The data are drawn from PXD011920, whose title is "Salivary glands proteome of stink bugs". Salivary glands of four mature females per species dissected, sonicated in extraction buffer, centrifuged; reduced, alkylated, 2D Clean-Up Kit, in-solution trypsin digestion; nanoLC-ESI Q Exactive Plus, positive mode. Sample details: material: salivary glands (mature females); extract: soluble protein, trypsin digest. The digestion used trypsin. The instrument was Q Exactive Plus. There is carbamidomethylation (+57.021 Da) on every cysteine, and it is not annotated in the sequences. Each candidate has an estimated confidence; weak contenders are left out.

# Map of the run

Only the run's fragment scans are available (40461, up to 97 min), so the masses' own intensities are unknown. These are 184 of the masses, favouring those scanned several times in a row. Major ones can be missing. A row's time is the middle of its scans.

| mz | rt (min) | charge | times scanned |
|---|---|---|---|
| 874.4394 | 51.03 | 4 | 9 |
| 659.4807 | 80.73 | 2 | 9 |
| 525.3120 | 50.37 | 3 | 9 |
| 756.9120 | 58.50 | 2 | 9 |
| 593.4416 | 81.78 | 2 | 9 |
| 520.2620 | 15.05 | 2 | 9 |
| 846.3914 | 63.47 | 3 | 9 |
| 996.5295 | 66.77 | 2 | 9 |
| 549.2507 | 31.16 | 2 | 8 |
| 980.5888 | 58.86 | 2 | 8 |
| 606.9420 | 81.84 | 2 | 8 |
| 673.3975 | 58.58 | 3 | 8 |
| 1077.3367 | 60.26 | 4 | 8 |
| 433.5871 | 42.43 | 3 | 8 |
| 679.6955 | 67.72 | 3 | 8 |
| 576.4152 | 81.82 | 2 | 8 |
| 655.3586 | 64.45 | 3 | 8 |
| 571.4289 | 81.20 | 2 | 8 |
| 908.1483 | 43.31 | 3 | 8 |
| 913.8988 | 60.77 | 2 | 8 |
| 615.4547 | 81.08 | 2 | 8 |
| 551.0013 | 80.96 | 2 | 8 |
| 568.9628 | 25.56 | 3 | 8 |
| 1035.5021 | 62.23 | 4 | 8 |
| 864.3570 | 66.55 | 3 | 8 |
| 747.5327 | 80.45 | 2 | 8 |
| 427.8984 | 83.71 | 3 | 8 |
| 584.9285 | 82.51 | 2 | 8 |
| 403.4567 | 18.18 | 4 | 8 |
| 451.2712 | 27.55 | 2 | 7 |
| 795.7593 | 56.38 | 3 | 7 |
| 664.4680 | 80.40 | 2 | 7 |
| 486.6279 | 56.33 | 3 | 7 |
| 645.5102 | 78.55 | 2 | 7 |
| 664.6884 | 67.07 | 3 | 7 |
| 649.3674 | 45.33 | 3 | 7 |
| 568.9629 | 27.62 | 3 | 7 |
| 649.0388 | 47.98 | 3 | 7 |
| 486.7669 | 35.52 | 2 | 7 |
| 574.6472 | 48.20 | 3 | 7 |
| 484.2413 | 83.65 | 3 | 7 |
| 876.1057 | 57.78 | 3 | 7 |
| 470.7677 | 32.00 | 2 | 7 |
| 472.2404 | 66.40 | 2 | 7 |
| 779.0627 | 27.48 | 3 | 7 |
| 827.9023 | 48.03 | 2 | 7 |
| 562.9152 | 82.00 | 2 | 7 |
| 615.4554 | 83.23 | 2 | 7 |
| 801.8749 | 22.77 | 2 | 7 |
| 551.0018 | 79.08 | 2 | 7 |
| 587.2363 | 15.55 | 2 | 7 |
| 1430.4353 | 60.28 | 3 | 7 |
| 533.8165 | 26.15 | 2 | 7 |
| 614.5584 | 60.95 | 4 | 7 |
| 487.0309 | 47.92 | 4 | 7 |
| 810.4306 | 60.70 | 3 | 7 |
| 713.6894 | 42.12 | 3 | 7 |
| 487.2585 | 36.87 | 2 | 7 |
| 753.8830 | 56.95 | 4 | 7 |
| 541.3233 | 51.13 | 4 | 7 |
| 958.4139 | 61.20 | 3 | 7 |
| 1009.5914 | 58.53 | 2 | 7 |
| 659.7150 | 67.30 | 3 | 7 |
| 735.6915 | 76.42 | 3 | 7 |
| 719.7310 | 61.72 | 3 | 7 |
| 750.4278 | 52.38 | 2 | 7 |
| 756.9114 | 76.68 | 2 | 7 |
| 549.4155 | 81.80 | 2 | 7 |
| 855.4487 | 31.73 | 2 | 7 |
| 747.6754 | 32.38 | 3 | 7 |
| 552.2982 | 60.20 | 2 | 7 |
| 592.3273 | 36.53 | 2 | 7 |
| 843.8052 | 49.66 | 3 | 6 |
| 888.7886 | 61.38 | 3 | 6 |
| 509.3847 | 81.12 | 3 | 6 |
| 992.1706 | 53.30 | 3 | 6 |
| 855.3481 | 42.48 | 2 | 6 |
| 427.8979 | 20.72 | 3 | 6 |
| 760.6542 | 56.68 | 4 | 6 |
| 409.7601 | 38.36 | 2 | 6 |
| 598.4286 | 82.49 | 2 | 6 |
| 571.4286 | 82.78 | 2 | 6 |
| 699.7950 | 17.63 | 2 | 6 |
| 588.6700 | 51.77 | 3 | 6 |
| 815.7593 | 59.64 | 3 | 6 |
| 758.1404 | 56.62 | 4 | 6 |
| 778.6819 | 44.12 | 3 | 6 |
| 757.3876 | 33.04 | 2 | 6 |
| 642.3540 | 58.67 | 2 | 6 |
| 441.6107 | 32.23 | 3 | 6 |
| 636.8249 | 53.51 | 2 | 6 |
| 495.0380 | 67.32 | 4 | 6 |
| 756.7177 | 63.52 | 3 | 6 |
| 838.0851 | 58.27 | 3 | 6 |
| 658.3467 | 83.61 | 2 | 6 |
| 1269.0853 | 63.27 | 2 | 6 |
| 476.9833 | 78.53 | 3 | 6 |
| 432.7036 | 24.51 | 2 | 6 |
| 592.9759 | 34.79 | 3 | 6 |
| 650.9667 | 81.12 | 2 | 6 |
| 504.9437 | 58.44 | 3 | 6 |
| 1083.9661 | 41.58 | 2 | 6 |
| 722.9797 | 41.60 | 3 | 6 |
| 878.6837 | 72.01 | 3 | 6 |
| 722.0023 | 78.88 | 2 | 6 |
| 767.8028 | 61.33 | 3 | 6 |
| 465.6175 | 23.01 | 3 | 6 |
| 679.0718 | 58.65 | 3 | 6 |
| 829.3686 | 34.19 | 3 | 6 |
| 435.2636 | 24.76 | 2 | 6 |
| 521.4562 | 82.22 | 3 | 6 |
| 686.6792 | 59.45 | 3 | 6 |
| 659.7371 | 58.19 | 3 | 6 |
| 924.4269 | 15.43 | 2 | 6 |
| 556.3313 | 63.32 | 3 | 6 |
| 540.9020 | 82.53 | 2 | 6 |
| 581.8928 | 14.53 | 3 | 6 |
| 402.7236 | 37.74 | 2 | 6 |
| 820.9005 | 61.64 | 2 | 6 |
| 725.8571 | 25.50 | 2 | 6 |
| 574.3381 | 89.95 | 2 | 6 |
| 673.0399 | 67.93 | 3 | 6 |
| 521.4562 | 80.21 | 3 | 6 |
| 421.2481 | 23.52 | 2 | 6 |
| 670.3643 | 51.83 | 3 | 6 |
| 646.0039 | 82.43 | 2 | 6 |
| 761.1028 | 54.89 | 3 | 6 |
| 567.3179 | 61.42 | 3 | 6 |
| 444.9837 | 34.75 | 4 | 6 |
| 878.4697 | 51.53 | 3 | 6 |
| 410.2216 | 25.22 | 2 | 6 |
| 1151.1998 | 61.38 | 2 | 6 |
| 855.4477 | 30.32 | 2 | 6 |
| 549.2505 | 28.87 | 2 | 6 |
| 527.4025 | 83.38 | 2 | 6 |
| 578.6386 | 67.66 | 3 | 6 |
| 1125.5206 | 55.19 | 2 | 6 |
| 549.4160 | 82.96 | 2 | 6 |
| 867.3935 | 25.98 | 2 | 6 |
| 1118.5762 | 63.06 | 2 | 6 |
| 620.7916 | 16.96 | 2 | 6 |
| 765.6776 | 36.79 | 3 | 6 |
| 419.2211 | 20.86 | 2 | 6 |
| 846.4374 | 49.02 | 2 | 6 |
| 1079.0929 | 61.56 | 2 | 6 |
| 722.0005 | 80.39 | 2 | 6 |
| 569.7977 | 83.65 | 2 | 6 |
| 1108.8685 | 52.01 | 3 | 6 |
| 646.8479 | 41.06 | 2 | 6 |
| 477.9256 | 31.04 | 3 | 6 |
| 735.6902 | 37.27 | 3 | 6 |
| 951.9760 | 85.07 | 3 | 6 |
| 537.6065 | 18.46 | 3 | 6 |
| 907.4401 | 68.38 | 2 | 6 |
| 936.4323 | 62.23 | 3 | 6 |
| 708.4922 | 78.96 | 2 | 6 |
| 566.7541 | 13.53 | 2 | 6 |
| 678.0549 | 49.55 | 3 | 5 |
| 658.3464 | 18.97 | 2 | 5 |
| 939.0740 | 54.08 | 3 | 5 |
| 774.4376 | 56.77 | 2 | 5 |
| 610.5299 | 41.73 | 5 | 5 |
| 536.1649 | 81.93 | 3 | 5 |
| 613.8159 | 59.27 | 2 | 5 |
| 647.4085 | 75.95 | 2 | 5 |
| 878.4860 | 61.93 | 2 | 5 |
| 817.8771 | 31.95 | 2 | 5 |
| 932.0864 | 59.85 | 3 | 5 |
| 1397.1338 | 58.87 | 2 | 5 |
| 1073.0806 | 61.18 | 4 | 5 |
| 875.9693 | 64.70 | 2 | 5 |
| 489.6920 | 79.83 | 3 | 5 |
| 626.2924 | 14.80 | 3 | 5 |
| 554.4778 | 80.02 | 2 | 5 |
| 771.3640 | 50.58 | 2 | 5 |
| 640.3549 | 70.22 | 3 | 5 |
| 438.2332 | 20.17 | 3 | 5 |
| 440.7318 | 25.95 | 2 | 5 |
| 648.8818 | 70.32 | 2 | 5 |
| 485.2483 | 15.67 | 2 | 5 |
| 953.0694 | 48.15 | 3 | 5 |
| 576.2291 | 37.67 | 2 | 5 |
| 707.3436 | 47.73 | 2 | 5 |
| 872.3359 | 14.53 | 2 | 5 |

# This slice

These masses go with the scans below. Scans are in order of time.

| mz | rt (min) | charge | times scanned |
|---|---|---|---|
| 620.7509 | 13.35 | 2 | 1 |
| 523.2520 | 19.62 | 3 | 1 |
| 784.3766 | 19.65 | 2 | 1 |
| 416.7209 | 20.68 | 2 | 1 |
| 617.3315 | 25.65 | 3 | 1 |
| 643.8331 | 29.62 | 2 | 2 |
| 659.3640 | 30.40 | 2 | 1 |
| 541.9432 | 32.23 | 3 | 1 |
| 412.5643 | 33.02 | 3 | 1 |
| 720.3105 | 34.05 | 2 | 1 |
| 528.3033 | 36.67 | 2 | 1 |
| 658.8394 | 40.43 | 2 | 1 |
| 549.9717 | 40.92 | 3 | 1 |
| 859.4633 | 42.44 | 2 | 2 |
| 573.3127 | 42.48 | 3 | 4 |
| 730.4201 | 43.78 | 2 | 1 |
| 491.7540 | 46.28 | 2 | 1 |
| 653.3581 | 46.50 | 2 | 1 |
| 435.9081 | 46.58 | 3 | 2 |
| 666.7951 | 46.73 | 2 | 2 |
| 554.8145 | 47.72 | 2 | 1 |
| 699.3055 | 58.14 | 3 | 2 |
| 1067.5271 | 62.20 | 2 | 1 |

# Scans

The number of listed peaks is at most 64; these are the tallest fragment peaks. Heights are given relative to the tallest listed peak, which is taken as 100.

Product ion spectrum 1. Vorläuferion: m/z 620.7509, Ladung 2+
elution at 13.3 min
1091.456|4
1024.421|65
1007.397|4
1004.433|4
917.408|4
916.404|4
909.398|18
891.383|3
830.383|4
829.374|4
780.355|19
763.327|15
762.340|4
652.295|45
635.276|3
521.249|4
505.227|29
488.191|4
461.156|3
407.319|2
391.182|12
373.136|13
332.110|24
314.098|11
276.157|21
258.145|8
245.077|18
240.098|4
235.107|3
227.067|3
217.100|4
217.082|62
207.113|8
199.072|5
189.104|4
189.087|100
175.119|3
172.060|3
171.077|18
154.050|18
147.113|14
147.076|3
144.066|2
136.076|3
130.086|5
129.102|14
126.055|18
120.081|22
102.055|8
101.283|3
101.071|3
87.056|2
Annotated peaks: a2+ at 189.087 | y8+ at 1024.421 | b2+ at 217.082 | y5+ at 652.295 | y4+ at 505.227 | b3+ at 332.110 | imm. F at 120.081 | y2+ at 276.157 | y6+ at 780.355 | int(ED) at 245.077 | y7+ at 909.398 | y6-NH3+ at 763.327 | y1+ at 147.113 | y1-H2O+ at 129.102 | int(DEQ) at 373.136 | y3+ at 391.182 | b3-H2O+ at 314.098 | y2-H2O+ at 258.145 | imm. E at 102.055 | y1-NH3+ at 130.086 | b2-H2O+ at 199.072 | y6-H2O+ at 762.340 | y8-NH3+ at 1007.397 | y7-H2O+ at 891.383 | b4+ at 461.156 | imm. Q at 101.071 | y5-NH3+ at 635.276 | int(ED-H2O) at 227.067 | imm. N at 87.056
Candidates, best first:
* SEDEQFNDEK: 0.45
* TDDEQFNDEK: 0.40
Another sequence also explains some of the peaks.

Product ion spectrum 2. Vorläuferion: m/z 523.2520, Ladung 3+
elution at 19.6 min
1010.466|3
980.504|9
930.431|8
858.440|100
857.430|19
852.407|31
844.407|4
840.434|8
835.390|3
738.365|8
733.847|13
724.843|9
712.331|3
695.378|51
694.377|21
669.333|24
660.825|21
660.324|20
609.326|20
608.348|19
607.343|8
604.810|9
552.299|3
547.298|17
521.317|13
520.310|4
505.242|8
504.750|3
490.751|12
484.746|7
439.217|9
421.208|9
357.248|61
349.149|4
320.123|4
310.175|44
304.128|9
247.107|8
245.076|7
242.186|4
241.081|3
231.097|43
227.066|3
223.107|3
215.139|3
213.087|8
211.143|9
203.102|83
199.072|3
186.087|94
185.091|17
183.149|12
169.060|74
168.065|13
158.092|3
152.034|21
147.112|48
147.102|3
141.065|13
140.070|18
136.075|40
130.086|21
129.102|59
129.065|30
Annotated peaks: a2+ at 203.102 | y1-H2O+ at 129.102 | y1+ at 147.112 | y2+ at 310.175 | b2+ at 231.097 | imm. Y at 136.075 | y7+ at 852.407 | y11++ at 669.333 | y11-NH3++ at 660.825 | y1-NH3+ at 130.086 | y11-H2O++ at 660.324 | y5+ at 609.326 | y9++ at 547.298 | y12++ at 733.847 | y8++ at 490.751 | y12-H2O++ at 724.843 | y3+ at 439.217 | y3-H2O+ at 421.208 | y10++ at 604.810 | y8+ at 980.504 | y6+ at 738.365 | b2-H2O+ at 213.087 | y4+ at 552.299 | y7-NH3+ at 835.390
Candidates, best first:
* TEEDLKNEGIEYK: 0.99
Likely interfering peptide: GQYSSYPIK, charge 2, m/z 521.76; its peaks: b2+ at 186.087 | b3+ at 349.149 | y3+ at 357.248 | y4+ at 520.310 | y5+ at 607.343 | y6+ at 694.377

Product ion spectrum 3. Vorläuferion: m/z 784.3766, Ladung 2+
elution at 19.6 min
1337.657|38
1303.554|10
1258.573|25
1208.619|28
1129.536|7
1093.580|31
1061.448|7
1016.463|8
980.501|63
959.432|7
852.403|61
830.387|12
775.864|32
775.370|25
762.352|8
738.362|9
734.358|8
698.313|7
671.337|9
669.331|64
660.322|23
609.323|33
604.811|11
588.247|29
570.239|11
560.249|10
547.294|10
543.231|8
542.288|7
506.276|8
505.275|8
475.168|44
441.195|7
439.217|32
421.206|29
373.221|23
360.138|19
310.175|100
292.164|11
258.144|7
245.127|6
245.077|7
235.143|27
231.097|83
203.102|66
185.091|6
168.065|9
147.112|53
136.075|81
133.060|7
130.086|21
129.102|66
The same neutral mass as scan 2, in a different charge state and at about the same time. Shared peaks include that scan's y3+, y5+, y6+, y7+, y8+, y9++, y10++ and y11++.
Annotated peaks: y2+ at 310.175 | b2+ at 231.097 | imm. Y at 136.075 | y1-H2O+ at 129.102 | a2+ at 203.102 | y11++ at 669.331 | y8+ at 980.501 | y7+ at 852.403 | y1+ at 147.112 | b4+ at 475.168 | y11+ at 1337.657 | y5+ at 609.323 | y3+ at 439.217 | precursor-NH3++ at 775.864 | y9+ at 1093.580 | b5+ at 588.247 | y3-H2O+ at 421.206 | y10+ at 1208.619 | precursor-H2O++ at 775.370 | b11+ at 1258.573 | y11-H2O++ at 660.322 | y1-NH3+ at 130.086 | b3+ at 360.138 | b7+ at 830.387 | y10++ at 604.811 | b5-H2O+ at 570.239 | y2-H2O+ at 292.164 | y9++ at 547.294 | y6+ at 738.362 | b9+ at 1016.463 | b10+ at 1129.536 | b8+ at 959.432 | int(ED) at 245.077
Candidates, best first:
* TEEDLKNEGIEYK: 0.99

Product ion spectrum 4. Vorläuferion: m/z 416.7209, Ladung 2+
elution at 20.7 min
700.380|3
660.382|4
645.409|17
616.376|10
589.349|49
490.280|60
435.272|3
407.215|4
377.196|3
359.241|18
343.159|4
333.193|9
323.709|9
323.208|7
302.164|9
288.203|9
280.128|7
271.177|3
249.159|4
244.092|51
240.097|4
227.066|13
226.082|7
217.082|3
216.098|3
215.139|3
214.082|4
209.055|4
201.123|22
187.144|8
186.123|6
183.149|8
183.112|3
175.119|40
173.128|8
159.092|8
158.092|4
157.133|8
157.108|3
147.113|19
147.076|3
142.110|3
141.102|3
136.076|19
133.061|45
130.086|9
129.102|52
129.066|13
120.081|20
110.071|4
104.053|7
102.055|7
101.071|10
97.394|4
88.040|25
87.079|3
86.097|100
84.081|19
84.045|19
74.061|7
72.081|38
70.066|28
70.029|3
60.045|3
Annotated peaks: imm. L/I at 86.097 | y4+ at 490.280 | b2+ at 244.092 | y5+ at 589.349 | y1+ at 175.119 | imm. V at 72.081 | a1+ at 88.040 | imm. Q-NH3 at 84.045 | y3+ at 359.241 | b2-NH3+ at 227.066 | imm. Q at 101.071 | y2+ at 288.203 | b2-H2O+ at 226.082 | imm. M at 104.053 | y1-NH3+ at 158.092 | b3+ at 343.159 | a2+ at 216.098 | y6-NH3+ at 700.380 | y2-NH3+ at 271.177 | y1-H2O+ at 157.108
Candidates, best first:
* DQVMALR: 0.95

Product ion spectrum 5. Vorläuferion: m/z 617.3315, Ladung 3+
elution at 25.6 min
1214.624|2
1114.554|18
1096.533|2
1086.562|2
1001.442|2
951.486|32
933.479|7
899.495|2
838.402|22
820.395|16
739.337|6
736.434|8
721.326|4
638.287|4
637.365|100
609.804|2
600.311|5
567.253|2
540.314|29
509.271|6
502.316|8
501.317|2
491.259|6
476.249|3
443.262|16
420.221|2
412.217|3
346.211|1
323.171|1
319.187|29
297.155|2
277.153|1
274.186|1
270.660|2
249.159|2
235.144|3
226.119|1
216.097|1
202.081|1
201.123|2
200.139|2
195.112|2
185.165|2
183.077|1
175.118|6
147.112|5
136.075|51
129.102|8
Annotated peaks: y7+ at 637.365 | imm. Y at 136.075 | b10+ at 951.486 | y6+ at 540.314 | y7++ at 319.187 | b9+ at 838.402 | b11+ at 1114.554 | b9-H2O+ at 820.395 | y5+ at 443.262 | y8+ at 736.434 | y1-H2O+ at 129.102 | b10-H2O+ at 933.479 | b8+ at 739.337 | int(PPPGAA) at 491.259 | y1+ at 147.112 | b8-H2O+ at 721.326 | b7+ at 638.287 | b10++ at 476.249 | y9+ at 899.495 | b11-H2O+ at 1096.533 | int(IY-CO) at 249.159 | a11+ at 1086.562 | int(PP) at 195.112 | y6++ at 270.660 | y2-NH3+ at 201.123 | int(PPPGA) at 420.221 | b6+ at 567.253 | int(PGAA) at 297.155 | y2-H2O+ at 200.139 | y4+ at 346.211 | b2-H2O+ at 183.077 | int(PPGA) at 323.171 | int(IY) at 277.153 | int(PGA) at 226.119
Candidates, best first:
* EATGAHATVIYVPPPGAAK: 0.99

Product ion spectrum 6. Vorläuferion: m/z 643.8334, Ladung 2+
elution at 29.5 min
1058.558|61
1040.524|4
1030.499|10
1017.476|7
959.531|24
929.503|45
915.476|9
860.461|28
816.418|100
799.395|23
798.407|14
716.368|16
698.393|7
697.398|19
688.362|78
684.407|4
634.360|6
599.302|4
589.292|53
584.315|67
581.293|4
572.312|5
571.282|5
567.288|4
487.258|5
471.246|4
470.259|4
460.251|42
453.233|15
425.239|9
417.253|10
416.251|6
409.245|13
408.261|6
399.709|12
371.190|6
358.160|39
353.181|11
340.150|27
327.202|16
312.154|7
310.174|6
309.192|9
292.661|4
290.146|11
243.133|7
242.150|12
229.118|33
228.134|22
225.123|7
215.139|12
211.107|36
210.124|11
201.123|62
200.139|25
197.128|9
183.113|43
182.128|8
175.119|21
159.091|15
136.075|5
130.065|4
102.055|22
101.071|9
Annotated peaks: y7+ at 816.418 | y6+ at 688.362 | a2+ at 201.123 | y5+ at 589.292 | y8+ at 929.503 | y4+ at 460.251 | b3+ at 358.160 | b2-H2O+ at 211.107 | b2+ at 229.118 | b3-H2O+ at 340.150 | int(QV-CO) at 200.139 | y7-NH3+ at 799.395 | a1+ at 102.055 | int(QV) at 228.134 | y1+ at 175.119 | b4-H2O+ at 453.233 | y7-H2O+ at 798.407 | int(IQ) at 242.150 | int(EI-CO) at 215.139 | y7-H2O++ at 399.709 | int(EIQ-H2O) at 353.181 | y2+ at 290.146 | imm. Q at 101.071 | int(EI) at 243.133 | int(EI-H2O) at 225.123 | int(EIQ) at 371.190 | y5-H2O+ at 571.282 | b4+ at 471.246 | b5+ at 599.302 | int(VEIQ) at 470.259 | b5-H2O+ at 581.293
Candidates, best first:
* EVEIQVEGIDR: 0.99

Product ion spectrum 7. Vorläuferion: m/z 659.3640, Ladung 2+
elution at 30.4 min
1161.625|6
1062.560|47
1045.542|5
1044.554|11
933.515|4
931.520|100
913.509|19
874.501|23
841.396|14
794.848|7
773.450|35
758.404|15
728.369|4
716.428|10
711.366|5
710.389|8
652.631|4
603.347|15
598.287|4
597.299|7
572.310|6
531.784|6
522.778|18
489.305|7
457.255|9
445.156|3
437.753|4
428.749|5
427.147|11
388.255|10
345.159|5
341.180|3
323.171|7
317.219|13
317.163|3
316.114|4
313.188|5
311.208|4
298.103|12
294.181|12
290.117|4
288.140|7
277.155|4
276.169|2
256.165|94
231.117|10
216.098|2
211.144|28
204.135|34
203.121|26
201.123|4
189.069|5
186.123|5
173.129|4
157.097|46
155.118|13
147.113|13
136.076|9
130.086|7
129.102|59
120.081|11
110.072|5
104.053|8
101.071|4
Annotated peaks: y10+ at 931.520 | b3+ at 256.165 | a2+ at 129.102 | y11+ at 1062.560 | b2+ at 157.097 | y8+ at 773.450 | y2+ at 204.135 | int(VM-CO) at 203.121 | y9+ at 874.501 | y10-H2O+ at 913.509 | y11-H2O++ at 522.778 | y6+ at 603.347 | y3+ at 317.219 | y1+ at 147.113 | y11-H2O+ at 1044.554 | y4+ at 388.255 | int(VM) at 231.117 | y7+ at 716.428 | y10-H2O++ at 457.255 | imm. M at 104.053 | int(VMG) at 288.140 | y5+ at 489.305 | y1-NH3+ at 130.086 | y11++ at 531.784 | y12+ at 1161.625 | y12-H2O++ at 572.310 | int(MG) at 189.069 | y2-H2O+ at 186.123 | y9-H2O++ at 428.749 | y11-NH3+ at 1045.542 | int(MGT) at 290.117 | y9++ at 437.753 | int(NT) at 216.098
Candidates, best first:
* GVVMGTGLNTAIGK: 0.99

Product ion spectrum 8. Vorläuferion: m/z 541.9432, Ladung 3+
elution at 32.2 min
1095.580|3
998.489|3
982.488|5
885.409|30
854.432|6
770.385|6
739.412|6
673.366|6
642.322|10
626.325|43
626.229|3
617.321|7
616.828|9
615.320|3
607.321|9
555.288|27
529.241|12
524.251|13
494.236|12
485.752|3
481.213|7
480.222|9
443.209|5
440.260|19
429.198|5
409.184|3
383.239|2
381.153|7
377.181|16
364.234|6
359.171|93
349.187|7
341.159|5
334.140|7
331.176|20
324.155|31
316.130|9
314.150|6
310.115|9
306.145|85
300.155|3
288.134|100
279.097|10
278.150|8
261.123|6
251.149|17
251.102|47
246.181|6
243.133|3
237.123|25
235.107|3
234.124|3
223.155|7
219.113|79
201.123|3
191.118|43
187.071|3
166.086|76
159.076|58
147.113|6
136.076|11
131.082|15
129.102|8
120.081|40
Annotated peaks: a2+ at 251.102 | y6+ at 626.325 | b7+ at 885.409 | y5+ at 555.288 | y4+ at 440.260 | b6-NH3++ at 377.181 | int(HIQD) at 494.236 | b4+ at 529.241 | imm. Y at 136.076 | b5+ at 642.322 | b2+ at 279.097 | y11++ at 616.828 | int(DGH) at 310.115 | y5++ at 278.150 | y1-H2O+ at 129.102 | int(ADGH) at 381.153 | y1+ at 147.113 | y12++ at 673.366 | y8+ at 854.432 | int(IHI) at 364.234 | b6+ at 770.385 | y2+ at 246.181 | y7+ at 739.412 | b7++ at 443.209 | y9+ at 982.488 | int(DLA) at 300.155 | y10+ at 1095.580 | b8+ at 998.489 | int(DGHV) at 409.184 | y3+ at 383.239
Candidates, best first:
* DYIHIQDLADGHVK: 0.99

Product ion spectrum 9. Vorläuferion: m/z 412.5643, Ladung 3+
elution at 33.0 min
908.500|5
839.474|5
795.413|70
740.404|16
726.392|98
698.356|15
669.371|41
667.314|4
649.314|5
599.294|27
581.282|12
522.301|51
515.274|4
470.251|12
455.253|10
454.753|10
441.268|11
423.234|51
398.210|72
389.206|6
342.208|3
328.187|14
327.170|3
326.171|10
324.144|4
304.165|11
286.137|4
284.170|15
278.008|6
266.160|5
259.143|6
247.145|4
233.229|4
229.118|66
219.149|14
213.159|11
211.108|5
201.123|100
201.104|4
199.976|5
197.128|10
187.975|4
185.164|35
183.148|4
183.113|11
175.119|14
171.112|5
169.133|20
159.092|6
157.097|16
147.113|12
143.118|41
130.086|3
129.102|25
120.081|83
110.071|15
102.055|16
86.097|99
Annotated peaks: a2+ at 201.123 | imm. L/I at 86.097 | y6++ at 398.210 | y6+ at 795.413 | b2+ at 229.118 | int(VL-CO) at 185.164 | y4+ at 599.294 | y1-H2O+ at 129.102 | int(PV-CO) at 169.133 | imm. E at 102.055 | y5+ at 698.356 | y2+ at 284.170 | imm. H at 110.071 | b3+ at 328.187 | y3+ at 470.251 | y4-H2O+ at 581.282 | y1+ at 147.113 | int(VL) at 213.159 | b4+ at 441.268 | y7++ isotope at 455.253 | int(PVE) at 326.171 | y7++ at 454.753 | int(PV) at 197.128 | y6-H2O++ at 389.206 | imm. W at 159.092 | y2-H2O+ at 266.160 | y7+ at 908.500 | b2-H2O+ at 211.108 | int(WH) at 324.144 | y1-NH3+ at 130.086
Candidates, best first:
* VEVLPVEWHK: 0.99
Likely interfering peptide: GLDIVANALHSK, charge 3, m/z 413.23; its peaks: b2+ at 171.112 | b3+ at 286.137 | y6+ at 669.371 | y7+ at 740.404 | y8+ at 839.474

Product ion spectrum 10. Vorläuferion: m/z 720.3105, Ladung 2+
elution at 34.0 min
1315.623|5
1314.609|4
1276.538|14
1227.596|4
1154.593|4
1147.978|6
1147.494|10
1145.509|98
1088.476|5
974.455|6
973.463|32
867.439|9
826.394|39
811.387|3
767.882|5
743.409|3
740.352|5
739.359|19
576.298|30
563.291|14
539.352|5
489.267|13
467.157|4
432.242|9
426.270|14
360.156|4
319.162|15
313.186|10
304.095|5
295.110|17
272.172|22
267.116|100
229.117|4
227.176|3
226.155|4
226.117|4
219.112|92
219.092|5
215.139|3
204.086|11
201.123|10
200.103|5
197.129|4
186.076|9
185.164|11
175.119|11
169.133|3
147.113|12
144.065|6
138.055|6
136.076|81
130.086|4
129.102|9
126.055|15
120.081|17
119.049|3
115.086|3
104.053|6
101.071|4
Annotated peaks: a2+ at 267.116 | y11+ at 1145.509 | imm. Y at 136.076 | y8+ at 826.394 | y9+ at 973.463 | y6+ at 576.298 | y7+ at 739.359 | b2+ at 295.110 | imm. F at 120.081 | y3+ at 319.162 | y12+ at 1276.538 | y5+ at 489.267 | y1+ at 147.113 | y4+ at 432.242 | y1-H2O+ at 129.102 | imm. M at 104.053 | y10+ at 1088.476 | int(MGD) at 304.095 | b4+ at 467.157 | y1-NH3+ at 130.086
Candidates, best first:
* YMGDFSYSGLGDK: 0.99

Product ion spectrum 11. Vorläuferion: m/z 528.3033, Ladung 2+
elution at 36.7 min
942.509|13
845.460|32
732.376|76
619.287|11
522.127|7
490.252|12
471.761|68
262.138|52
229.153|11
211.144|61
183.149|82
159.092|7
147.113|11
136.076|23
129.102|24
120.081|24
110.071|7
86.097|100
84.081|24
Annotated peaks: imm. L/I at 86.097 | a2+ at 183.149 | y6+ at 732.376 | y8++ at 471.761 | b2+ at 211.144 | y7+ at 845.460 | imm. K-NH3 at 84.081 | y1-H2O+ at 129.102 | y8+ at 942.509 | y4+ at 490.252 | y5+ at 619.287 | y1+ at 147.113 | y2-NH3+ at 229.153
Candidates, best first:
* IPLIEDEVK: 0.98

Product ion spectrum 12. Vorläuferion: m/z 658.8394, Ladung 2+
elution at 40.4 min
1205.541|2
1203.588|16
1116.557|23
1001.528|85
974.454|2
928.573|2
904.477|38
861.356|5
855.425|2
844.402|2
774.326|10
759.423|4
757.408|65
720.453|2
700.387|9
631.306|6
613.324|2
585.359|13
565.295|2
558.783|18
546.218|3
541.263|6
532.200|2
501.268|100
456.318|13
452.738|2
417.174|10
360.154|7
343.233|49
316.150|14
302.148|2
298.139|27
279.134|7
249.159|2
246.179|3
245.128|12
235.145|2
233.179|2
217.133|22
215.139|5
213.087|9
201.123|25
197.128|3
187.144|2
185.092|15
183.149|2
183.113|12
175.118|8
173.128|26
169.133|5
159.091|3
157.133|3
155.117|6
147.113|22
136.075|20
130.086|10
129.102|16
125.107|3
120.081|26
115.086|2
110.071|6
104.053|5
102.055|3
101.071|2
Annotated peaks: y9++ at 501.268 | y9+ at 1001.528 | y7+ at 757.408 | y3+ at 343.233 | y8+ at 904.477 | b3-H2O+ at 298.139 | a2+ at 173.128 | imm. F at 120.081 | b2+ at 201.123 | y10+ at 1116.557 | int(PF-CO) at 217.133 | y1+ at 147.113 | y10++ at 558.783 | y11+ at 1203.588 | y1-H2O+ at 129.102 | int(DP-CO) at 185.092 | b3+ at 316.150 | y5+ at 585.359 | y4+ at 456.318 | b2-H2O+ at 183.113 | int(PF) at 245.128 | y1-NH3+ at 130.086 | int(DPFG) at 417.174 | y6+ at 700.387 | int(DP) at 213.087 | int(DPF) at 360.154 | int(PV-CO) at 169.133 | b8+ at 861.356 | int(PFGDE) at 546.218 | y2+ at 246.179 | imm. E at 102.055 | int(PV) at 197.128 | int(PFG) at 302.148 | b9+ at 974.454 | y8++ at 452.738
Candidates, best first:
* LSDPFGDELPVK: 0.99

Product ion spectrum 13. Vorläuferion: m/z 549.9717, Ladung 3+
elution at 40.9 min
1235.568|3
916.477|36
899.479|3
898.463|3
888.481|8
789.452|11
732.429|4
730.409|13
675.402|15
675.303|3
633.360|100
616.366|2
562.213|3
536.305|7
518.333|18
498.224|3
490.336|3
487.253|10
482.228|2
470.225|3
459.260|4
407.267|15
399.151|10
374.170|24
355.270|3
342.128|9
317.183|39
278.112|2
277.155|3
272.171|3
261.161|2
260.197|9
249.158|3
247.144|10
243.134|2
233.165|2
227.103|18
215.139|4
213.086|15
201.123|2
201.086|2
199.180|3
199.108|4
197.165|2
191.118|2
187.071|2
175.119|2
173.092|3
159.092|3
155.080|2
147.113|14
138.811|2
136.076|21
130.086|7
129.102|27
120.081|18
Annotated peaks: y5+ at 633.360 | y5++ at 317.183 | b8+ at 916.477 | y1-H2O+ at 129.102 | int(PEF) at 374.170 | imm. Y at 136.076 | imm. F at 120.081 | b4+ at 518.333 | int(PE) at 227.103 | y3+ at 407.267 | int(PD) at 213.086 | y1+ at 147.113 | b6+ at 730.409 | y7+ at 789.452 | int(PEFL) at 487.253 | int(PDEG) at 399.151 | int(PDE) at 342.128 | y2+ at 260.197 | a8+ at 888.481 | y4+ at 536.305 | y1-NH3+ at 130.086 | int(PE-CO) at 199.108 | y6+ at 732.429 | b3+ at 355.270 | int(LY-CO) at 249.158 | a4+ at 490.336 | int(LY) at 277.155 | b8-H2O+ at 898.463 | int(FL-CO) at 233.165 | int(FL) at 261.161 | int(EG) at 187.071
Candidates, best first:
* KILYPDEGVPEFLK: 0.99

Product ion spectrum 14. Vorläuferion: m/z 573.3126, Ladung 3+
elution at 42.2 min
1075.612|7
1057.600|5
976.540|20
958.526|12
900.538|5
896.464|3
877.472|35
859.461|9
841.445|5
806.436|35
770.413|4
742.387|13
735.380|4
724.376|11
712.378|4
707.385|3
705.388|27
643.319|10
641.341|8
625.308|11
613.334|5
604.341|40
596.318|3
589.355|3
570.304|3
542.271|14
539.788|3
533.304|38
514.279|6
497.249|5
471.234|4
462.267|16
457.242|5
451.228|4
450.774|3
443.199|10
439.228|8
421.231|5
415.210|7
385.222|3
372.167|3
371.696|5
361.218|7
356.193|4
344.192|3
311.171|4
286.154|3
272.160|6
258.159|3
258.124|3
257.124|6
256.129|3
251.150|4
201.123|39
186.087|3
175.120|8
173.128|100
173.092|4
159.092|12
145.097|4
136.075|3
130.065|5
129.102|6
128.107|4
Annotated peaks: a2+ at 173.128 | y6+ at 604.341 | b2+ at 201.123 | y5+ at 533.304 | y9+ at 877.472 | y8+ at 806.436 | y7+ at 705.388 | y10+ at 976.540 | y4+ at 462.267 | b8+ at 742.387 | y10-H2O+ at 958.526 | imm. W at 159.092 | b7-H2O+ at 625.308 | b8-H2O+ at 724.376 | b7+ at 643.319 | y9-H2O+ at 859.461 | y1+ at 175.120 | b6-H2O+ at 439.228 | y11+ at 1075.612 | y3+ at 361.218 | b3+ at 272.160 | int(AGGA) at 257.124 | y11-H2O+ at 1057.600 | b6+ at 457.242 | b4-H2O+ at 311.171 | int(AT-CO) at 145.097 | int(AT) at 173.092 | int(AW) at 258.124 | y3-NH3+ at 344.192 | int(GGAW) at 372.167 | int(AGG) at 186.087 | int(WV-CO) at 258.159 | int(WV) at 286.154 | int(WVV) at 385.222
Candidates, best first:
* TVAGGAWVVATTAATSVR: 0.99

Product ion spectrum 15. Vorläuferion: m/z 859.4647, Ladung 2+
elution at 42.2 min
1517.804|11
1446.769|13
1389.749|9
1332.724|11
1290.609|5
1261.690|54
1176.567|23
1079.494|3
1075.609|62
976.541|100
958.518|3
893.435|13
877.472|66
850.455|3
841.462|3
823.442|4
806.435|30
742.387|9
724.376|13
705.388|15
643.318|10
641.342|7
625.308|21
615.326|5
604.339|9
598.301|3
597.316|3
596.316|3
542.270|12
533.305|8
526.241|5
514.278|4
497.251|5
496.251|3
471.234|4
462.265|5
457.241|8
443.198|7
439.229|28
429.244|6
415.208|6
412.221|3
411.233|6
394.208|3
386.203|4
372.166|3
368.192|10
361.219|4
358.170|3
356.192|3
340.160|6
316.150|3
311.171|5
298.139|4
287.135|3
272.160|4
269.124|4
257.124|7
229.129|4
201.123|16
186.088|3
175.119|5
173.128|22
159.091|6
Same neutral mass as scan 14, in a different charge state and at about the same time. The peaks in common include that scan's y4+, y5+, y6+, y7+, y8+, y9+, y10+ and y11+.
Annotated peaks: y10+ at 976.541 | y9+ at 877.472 | y11+ at 1075.609 | y12+ at 1261.690 | y8+ at 806.435 | b6-H2O+ at 439.229 | a2+ at 173.128 | b7-H2O+ at 625.308 | b2+ at 201.123 | y7+ at 705.388 | b8-H2O+ at 724.376 | y15+ at 1446.769 | y16+ at 1517.804 | y13+ at 1332.724 | b7+ at 643.318 | b5-H2O+ at 368.192 | b8+ at 742.387 | y14+ at 1389.749 | y6+ at 604.339 | y5+ at 533.305 | b6+ at 457.241 | int(AGGA) at 257.124 | imm. W at 159.091 | a6+ at 429.244 | a7+ at 615.326 | y4+ at 462.265 | y1+ at 175.119 | b4-H2O+ at 311.171 | y3+ at 361.219 | b3+ at 272.160 | b9-H2O+ at 823.442 | b5+ at 386.203 | int(AGG) at 186.088 | b9+ at 841.462 | precursor-H2O++ at 850.455 | int(GGAW) at 372.166
Candidates, best first:
* TVAGGAWVVATTAATSVR: 0.99

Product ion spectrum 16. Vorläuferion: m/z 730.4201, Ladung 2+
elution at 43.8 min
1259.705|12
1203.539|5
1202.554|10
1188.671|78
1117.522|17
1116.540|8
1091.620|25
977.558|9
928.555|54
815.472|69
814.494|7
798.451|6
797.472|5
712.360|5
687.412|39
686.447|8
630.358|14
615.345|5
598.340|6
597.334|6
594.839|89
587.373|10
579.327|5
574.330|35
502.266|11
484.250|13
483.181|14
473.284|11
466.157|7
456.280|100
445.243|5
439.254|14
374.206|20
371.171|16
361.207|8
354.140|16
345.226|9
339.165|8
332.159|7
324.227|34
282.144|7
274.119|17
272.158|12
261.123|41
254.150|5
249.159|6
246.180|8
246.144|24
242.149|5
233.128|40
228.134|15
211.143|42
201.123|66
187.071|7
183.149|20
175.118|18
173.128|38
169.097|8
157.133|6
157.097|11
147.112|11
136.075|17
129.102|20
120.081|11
Annotated peaks: int(LQLT) at 456.280 | y10++ at 594.839 | y10+ at 1188.671 | y7+ at 815.472 | b2+ at 201.123 | y8+ at 928.555 | int(PY) at 261.123 | int(PY-CO) at 233.128 | y6+ at 687.412 | a2+ at 173.128 | y5+ at 574.330 | y9+ at 1091.620 | int(PYL) at 374.206 | y1+ at 175.118 | imm. Y at 136.075 | y11++ at 630.358 | b3+ at 272.158 | y11+ at 1259.705 | int(PYLQ) at 502.266 | y4+ at 473.284 | y3+ at 345.226 | int(AP) at 169.097 | int(APY) at 332.159 | y7-NH3+ at 798.451 | b3-H2O+ at 254.150 | int(LAPY) at 445.243 | int(PYLQL) at 615.345 | int(LQ) at 242.149
Candidates, best first:
* SLAPYLQLTQAVR: 0.99

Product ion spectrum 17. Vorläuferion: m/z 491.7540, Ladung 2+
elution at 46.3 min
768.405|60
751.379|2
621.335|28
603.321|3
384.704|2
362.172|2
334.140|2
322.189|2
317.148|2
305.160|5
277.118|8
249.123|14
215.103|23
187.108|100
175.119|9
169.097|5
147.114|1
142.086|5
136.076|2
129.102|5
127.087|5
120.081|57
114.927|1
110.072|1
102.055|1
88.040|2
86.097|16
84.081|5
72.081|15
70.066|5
Annotated peaks: a2+ at 187.108 | y6+ at 768.405 | imm. F at 120.081 | y5+ at 621.335 | b2+ at 215.103 | imm. L/I at 86.097 | imm. V at 72.081 | int(FE-CO) at 249.123 | y1+ at 175.119 | int(FE) at 277.118 | y2-NH3+ at 305.160 | y5-H2O+ at 603.321 | y2+ at 322.189 | int(FEG) at 334.140 | a1+ at 88.040 | y6-NH3+ at 751.379 | y6++ at 384.704 | b3+ at 362.172 | imm. E at 102.055
Candidates, best first:
* DVFEGLFR: 0.90

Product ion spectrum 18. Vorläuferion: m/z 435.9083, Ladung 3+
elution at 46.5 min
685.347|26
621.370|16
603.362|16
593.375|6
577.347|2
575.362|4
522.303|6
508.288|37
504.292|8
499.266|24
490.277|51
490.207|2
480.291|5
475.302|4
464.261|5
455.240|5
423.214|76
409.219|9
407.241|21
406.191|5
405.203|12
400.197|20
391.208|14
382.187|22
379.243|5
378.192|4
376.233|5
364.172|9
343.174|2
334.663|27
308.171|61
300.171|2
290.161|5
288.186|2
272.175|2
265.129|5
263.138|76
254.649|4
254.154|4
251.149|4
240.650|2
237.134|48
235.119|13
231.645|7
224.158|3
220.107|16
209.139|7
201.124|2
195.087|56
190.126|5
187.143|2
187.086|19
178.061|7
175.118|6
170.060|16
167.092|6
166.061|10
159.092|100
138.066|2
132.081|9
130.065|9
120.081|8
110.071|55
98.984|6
Annotated peaks: imm. W at 159.092 | int(WVH) at 423.214 | y2+ at 263.138 | b3+ at 308.171 | b2+ at 195.087 | imm. H at 110.071 | b5-H2O+ at 490.277 | int(VH) at 237.134 | b5+ at 508.288 | y5+ at 685.347 | y4+ at 499.266 | y3-H2O+ at 382.187 | b4+ at 407.241 | y3+ at 400.197 | b6-H2O+ at 603.362 | b6+ at 621.370 | int(HP) at 235.119 | imm. F at 120.081 | int(VH-CO) at 209.139 | a6+ at 593.375 | a2+ at 167.092 | a5+ at 480.291 | a4+ at 379.243 | b3-H2O+ at 290.161 | b5++ at 254.649 | int(HL) at 251.149 | y5++ at 343.174 | int(VT) at 201.124 | int(LW-CO) at 272.175 | int(LW) at 300.171
Candidates, best first:
* GHLVTLWVHPF: 0.99

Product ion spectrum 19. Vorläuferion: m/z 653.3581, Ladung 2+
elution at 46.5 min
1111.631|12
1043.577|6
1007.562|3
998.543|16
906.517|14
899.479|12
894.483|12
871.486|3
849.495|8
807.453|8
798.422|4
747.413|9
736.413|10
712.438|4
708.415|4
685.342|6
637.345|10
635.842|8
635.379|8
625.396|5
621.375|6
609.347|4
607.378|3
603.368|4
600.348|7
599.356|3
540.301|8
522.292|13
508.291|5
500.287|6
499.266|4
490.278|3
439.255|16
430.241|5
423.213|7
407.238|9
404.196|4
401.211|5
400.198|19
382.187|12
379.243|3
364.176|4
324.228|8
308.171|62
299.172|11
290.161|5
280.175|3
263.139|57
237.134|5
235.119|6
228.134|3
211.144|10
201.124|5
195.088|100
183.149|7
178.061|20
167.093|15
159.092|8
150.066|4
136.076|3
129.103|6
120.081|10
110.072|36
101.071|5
The same neutral mass as scan 18, at another charge and at about the same time. The peaks in common include scan 18's b3+, b4+, b5+, b6+, y2+, y3+, y4+ and y5+.
Annotated peaks: b2+ at 195.088 | b3+ at 308.171 | y2+ at 263.139 | imm. H at 110.072 | y3+ at 400.198 | y8+ at 998.543 | a2+ at 167.093 | b8+ at 906.517 | b9++ at 522.292 | y3-H2O+ at 382.187 | y9+ at 1111.631 | y7+ at 899.479 | imm. F at 120.081 | b4+ at 407.238 | imm. W at 159.092 | b7+ at 807.453 | int(WVH) at 423.213 | int(VTLW) at 500.287 | int(HP) at 235.119 | b6+ at 621.375 | y5+ at 685.342 | b9+ at 1043.577 | b3-H2O+ at 290.161 | b5+ at 508.291 | int(VT) at 201.124 | int(VH) at 237.134 | b6-H2O+ at 603.368 | y4+ at 499.266 | y6+ at 798.422 | b5-H2O+ at 490.278 | a4+ at 379.243 | a3+ at 280.175
Candidates, best first:
* GHLVTLWVHPF: 0.99

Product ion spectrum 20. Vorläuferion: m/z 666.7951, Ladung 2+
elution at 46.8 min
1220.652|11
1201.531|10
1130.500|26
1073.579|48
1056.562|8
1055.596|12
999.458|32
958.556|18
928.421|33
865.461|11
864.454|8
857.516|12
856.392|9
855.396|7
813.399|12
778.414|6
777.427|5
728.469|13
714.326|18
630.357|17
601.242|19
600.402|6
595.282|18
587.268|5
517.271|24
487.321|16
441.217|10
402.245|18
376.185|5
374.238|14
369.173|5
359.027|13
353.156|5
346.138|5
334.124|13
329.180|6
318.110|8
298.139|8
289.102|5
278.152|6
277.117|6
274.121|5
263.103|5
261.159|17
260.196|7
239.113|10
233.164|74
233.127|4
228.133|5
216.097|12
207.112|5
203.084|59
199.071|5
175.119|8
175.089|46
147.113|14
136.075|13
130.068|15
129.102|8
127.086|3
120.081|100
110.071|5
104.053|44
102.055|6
Annotated peaks: b2+ at 203.084 | a2+ at 175.089 | imm. M at 104.053 | y7+ at 928.421 | y8+ at 999.458 | y9+ at 1130.500 | y4+ at 601.242 | y5+ at 714.326 | y1+ at 147.113 | b3+ at 334.124 | imm. Y at 136.075 | y6+ at 813.399 | y10+ at 1201.531 | y3+ at 441.217 | y1-H2O+ at 129.102 | int(MAD) at 318.110 | y2+ at 278.152 | int(AMA) at 274.121
Candidates, best first:
* MAMADVLCYMK: 0.99
Likely interfering peptide: LFDTEQLLNLK, charge 2, m/z 667.37; its peaks: y2+ at 260.196 | b2+ at 261.159 | y3+ at 374.238 | b3+ at 376.185 | y4+ at 487.321 | y5+ at 600.402 | y8+ at 958.556 | y9+ at 1073.579 | y10+ at 1220.652

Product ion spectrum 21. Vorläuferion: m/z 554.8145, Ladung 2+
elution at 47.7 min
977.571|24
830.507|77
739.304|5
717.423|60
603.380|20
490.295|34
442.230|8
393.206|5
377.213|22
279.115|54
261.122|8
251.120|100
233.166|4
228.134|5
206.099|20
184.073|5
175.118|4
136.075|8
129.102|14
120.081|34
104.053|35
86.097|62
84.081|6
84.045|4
Annotated peaks: a2+ at 251.120 | y7+ at 830.507 | imm. L/I at 86.097 | y6+ at 717.423 | b2+ at 279.115 | imm. M at 104.053 | imm. F at 120.081 | y4+ at 490.295 | y8+ at 977.571 | y3+ at 377.213 | y5+ at 603.380 | int(LN) at 228.134 | y1+ at 175.118
Candidates, best first:
* MFLNLLTTR: 0.99

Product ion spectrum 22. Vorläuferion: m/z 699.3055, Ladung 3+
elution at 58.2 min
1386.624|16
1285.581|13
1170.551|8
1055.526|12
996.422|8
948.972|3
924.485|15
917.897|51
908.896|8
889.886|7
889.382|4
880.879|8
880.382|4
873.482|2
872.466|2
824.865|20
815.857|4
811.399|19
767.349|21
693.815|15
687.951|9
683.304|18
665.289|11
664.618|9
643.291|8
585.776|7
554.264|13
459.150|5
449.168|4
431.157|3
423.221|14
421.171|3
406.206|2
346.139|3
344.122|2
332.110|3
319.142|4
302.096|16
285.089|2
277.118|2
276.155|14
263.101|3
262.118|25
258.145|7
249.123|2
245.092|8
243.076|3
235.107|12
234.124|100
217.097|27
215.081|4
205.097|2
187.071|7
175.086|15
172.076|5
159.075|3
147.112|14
Annotated peaks: a2+ at 234.124 | y15++ at 917.897 | b2+ at 262.118 | y12++ at 767.349 | y13++ at 824.865 | y6+ at 811.399 | y5+ at 683.304 | y11+ at 1386.624 | int(GED) at 302.096 | y11++ at 693.815 | y7+ at 924.485 | y1+ at 147.112 | y3+ at 423.221 | y2+ at 276.155 | y4+ at 554.264 | y10+ at 1285.581 | int(DF-CO) at 235.107 | y8+ at 1055.526 | y5-H2O+ at 665.289 | y9+ at 1170.551 | y15-H2O++ at 908.896 | b2-NH3+ at 245.092 | y10++ at 643.291 | y14-NH3++ at 880.879 | y2-H2O+ at 258.145 | int(GE) at 187.071 | y14++ isotope at 889.886 | y9++ at 585.776 | y13-H2O++ at 815.857 | b3+ at 319.142 | y14-H2O++ at 880.382 | y14++ at 889.382 | int(FGED) at 449.168 | int(DF) at 263.101 | b4-NH3+ at 431.157 | int(GE-CO) at 159.075 | int(TDD) at 332.110 | int(FT) at 249.123 | int(FG) at 205.097 | y6++ at 406.206 | int(FE) at 277.118
Candidates, best first:
* NFGEDFTDDMLKEMFEK: 0.99

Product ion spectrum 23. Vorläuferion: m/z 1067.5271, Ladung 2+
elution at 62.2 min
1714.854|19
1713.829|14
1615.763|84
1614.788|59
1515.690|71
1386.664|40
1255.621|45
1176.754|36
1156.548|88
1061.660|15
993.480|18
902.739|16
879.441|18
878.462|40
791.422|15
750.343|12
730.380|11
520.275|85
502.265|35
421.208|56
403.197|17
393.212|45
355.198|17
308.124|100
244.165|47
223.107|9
Annotated peaks: b3+ at 308.124 | y10+ at 1156.548 | b5+ at 520.275 | y13+ at 1515.690 | b15+ at 1614.788 | b4+ at 421.208 | y2+ at 244.165 | y11+ at 1255.621 | a4+ at 393.212 | y12+ at 1386.664 | y8+ at 878.462 | b5-H2O+ at 502.265 | y9+ at 993.480 | b8+ at 879.441 | y3-H2O+ at 355.198 | b4-H2O+ at 403.197 | y7+ at 791.422 | y15+ at 1713.829 | b7-H2O+ at 730.380 | a2+ at 223.107
Candidates, best first:
* SYGLVVEMVYDSGTIFEPK: 0.99

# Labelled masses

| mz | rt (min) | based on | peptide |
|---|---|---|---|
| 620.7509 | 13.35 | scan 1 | SEDEQFNDEK (only a guess) |
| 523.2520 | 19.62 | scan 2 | TEEDLKNEGIEYK |
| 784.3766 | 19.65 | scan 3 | TEEDLKNEGIEYK |
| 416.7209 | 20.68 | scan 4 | DQVMALR |
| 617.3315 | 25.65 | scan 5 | EATGAHATVIYVPPPGAAK |
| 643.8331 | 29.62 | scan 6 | EVEIQVEGIDR |
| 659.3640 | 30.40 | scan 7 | GVVMGTGLNTAIGK |
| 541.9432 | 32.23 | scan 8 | DYIHIQDLADGHVK |
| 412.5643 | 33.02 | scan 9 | VEVLPVEWHK |
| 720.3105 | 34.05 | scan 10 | YMGDFSYSGLGDK |
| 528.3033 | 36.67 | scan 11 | IPLIEDEVK |
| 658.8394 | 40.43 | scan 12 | LSDPFGDELPVK |
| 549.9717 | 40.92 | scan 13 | KILYPDEGVPEFLK |
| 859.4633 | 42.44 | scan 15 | TVAGGAWVVATTAATSVR |
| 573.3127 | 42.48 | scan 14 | TVAGGAWVVATTAATSVR |
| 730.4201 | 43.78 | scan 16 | SLAPYLQLTQAVR |
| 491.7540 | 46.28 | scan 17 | DVFEGLFR |
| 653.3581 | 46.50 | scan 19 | GHLVTLWVHPF |
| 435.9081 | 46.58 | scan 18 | GHLVTLWVHPF |
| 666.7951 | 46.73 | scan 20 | MAMADVLCYMK |
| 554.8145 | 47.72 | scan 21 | MFLNLLTTR |
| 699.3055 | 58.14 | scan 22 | NFGEDFTDDMLKEMFEK |
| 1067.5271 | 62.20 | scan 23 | SYGLVVEMVYDSGTIFEPK |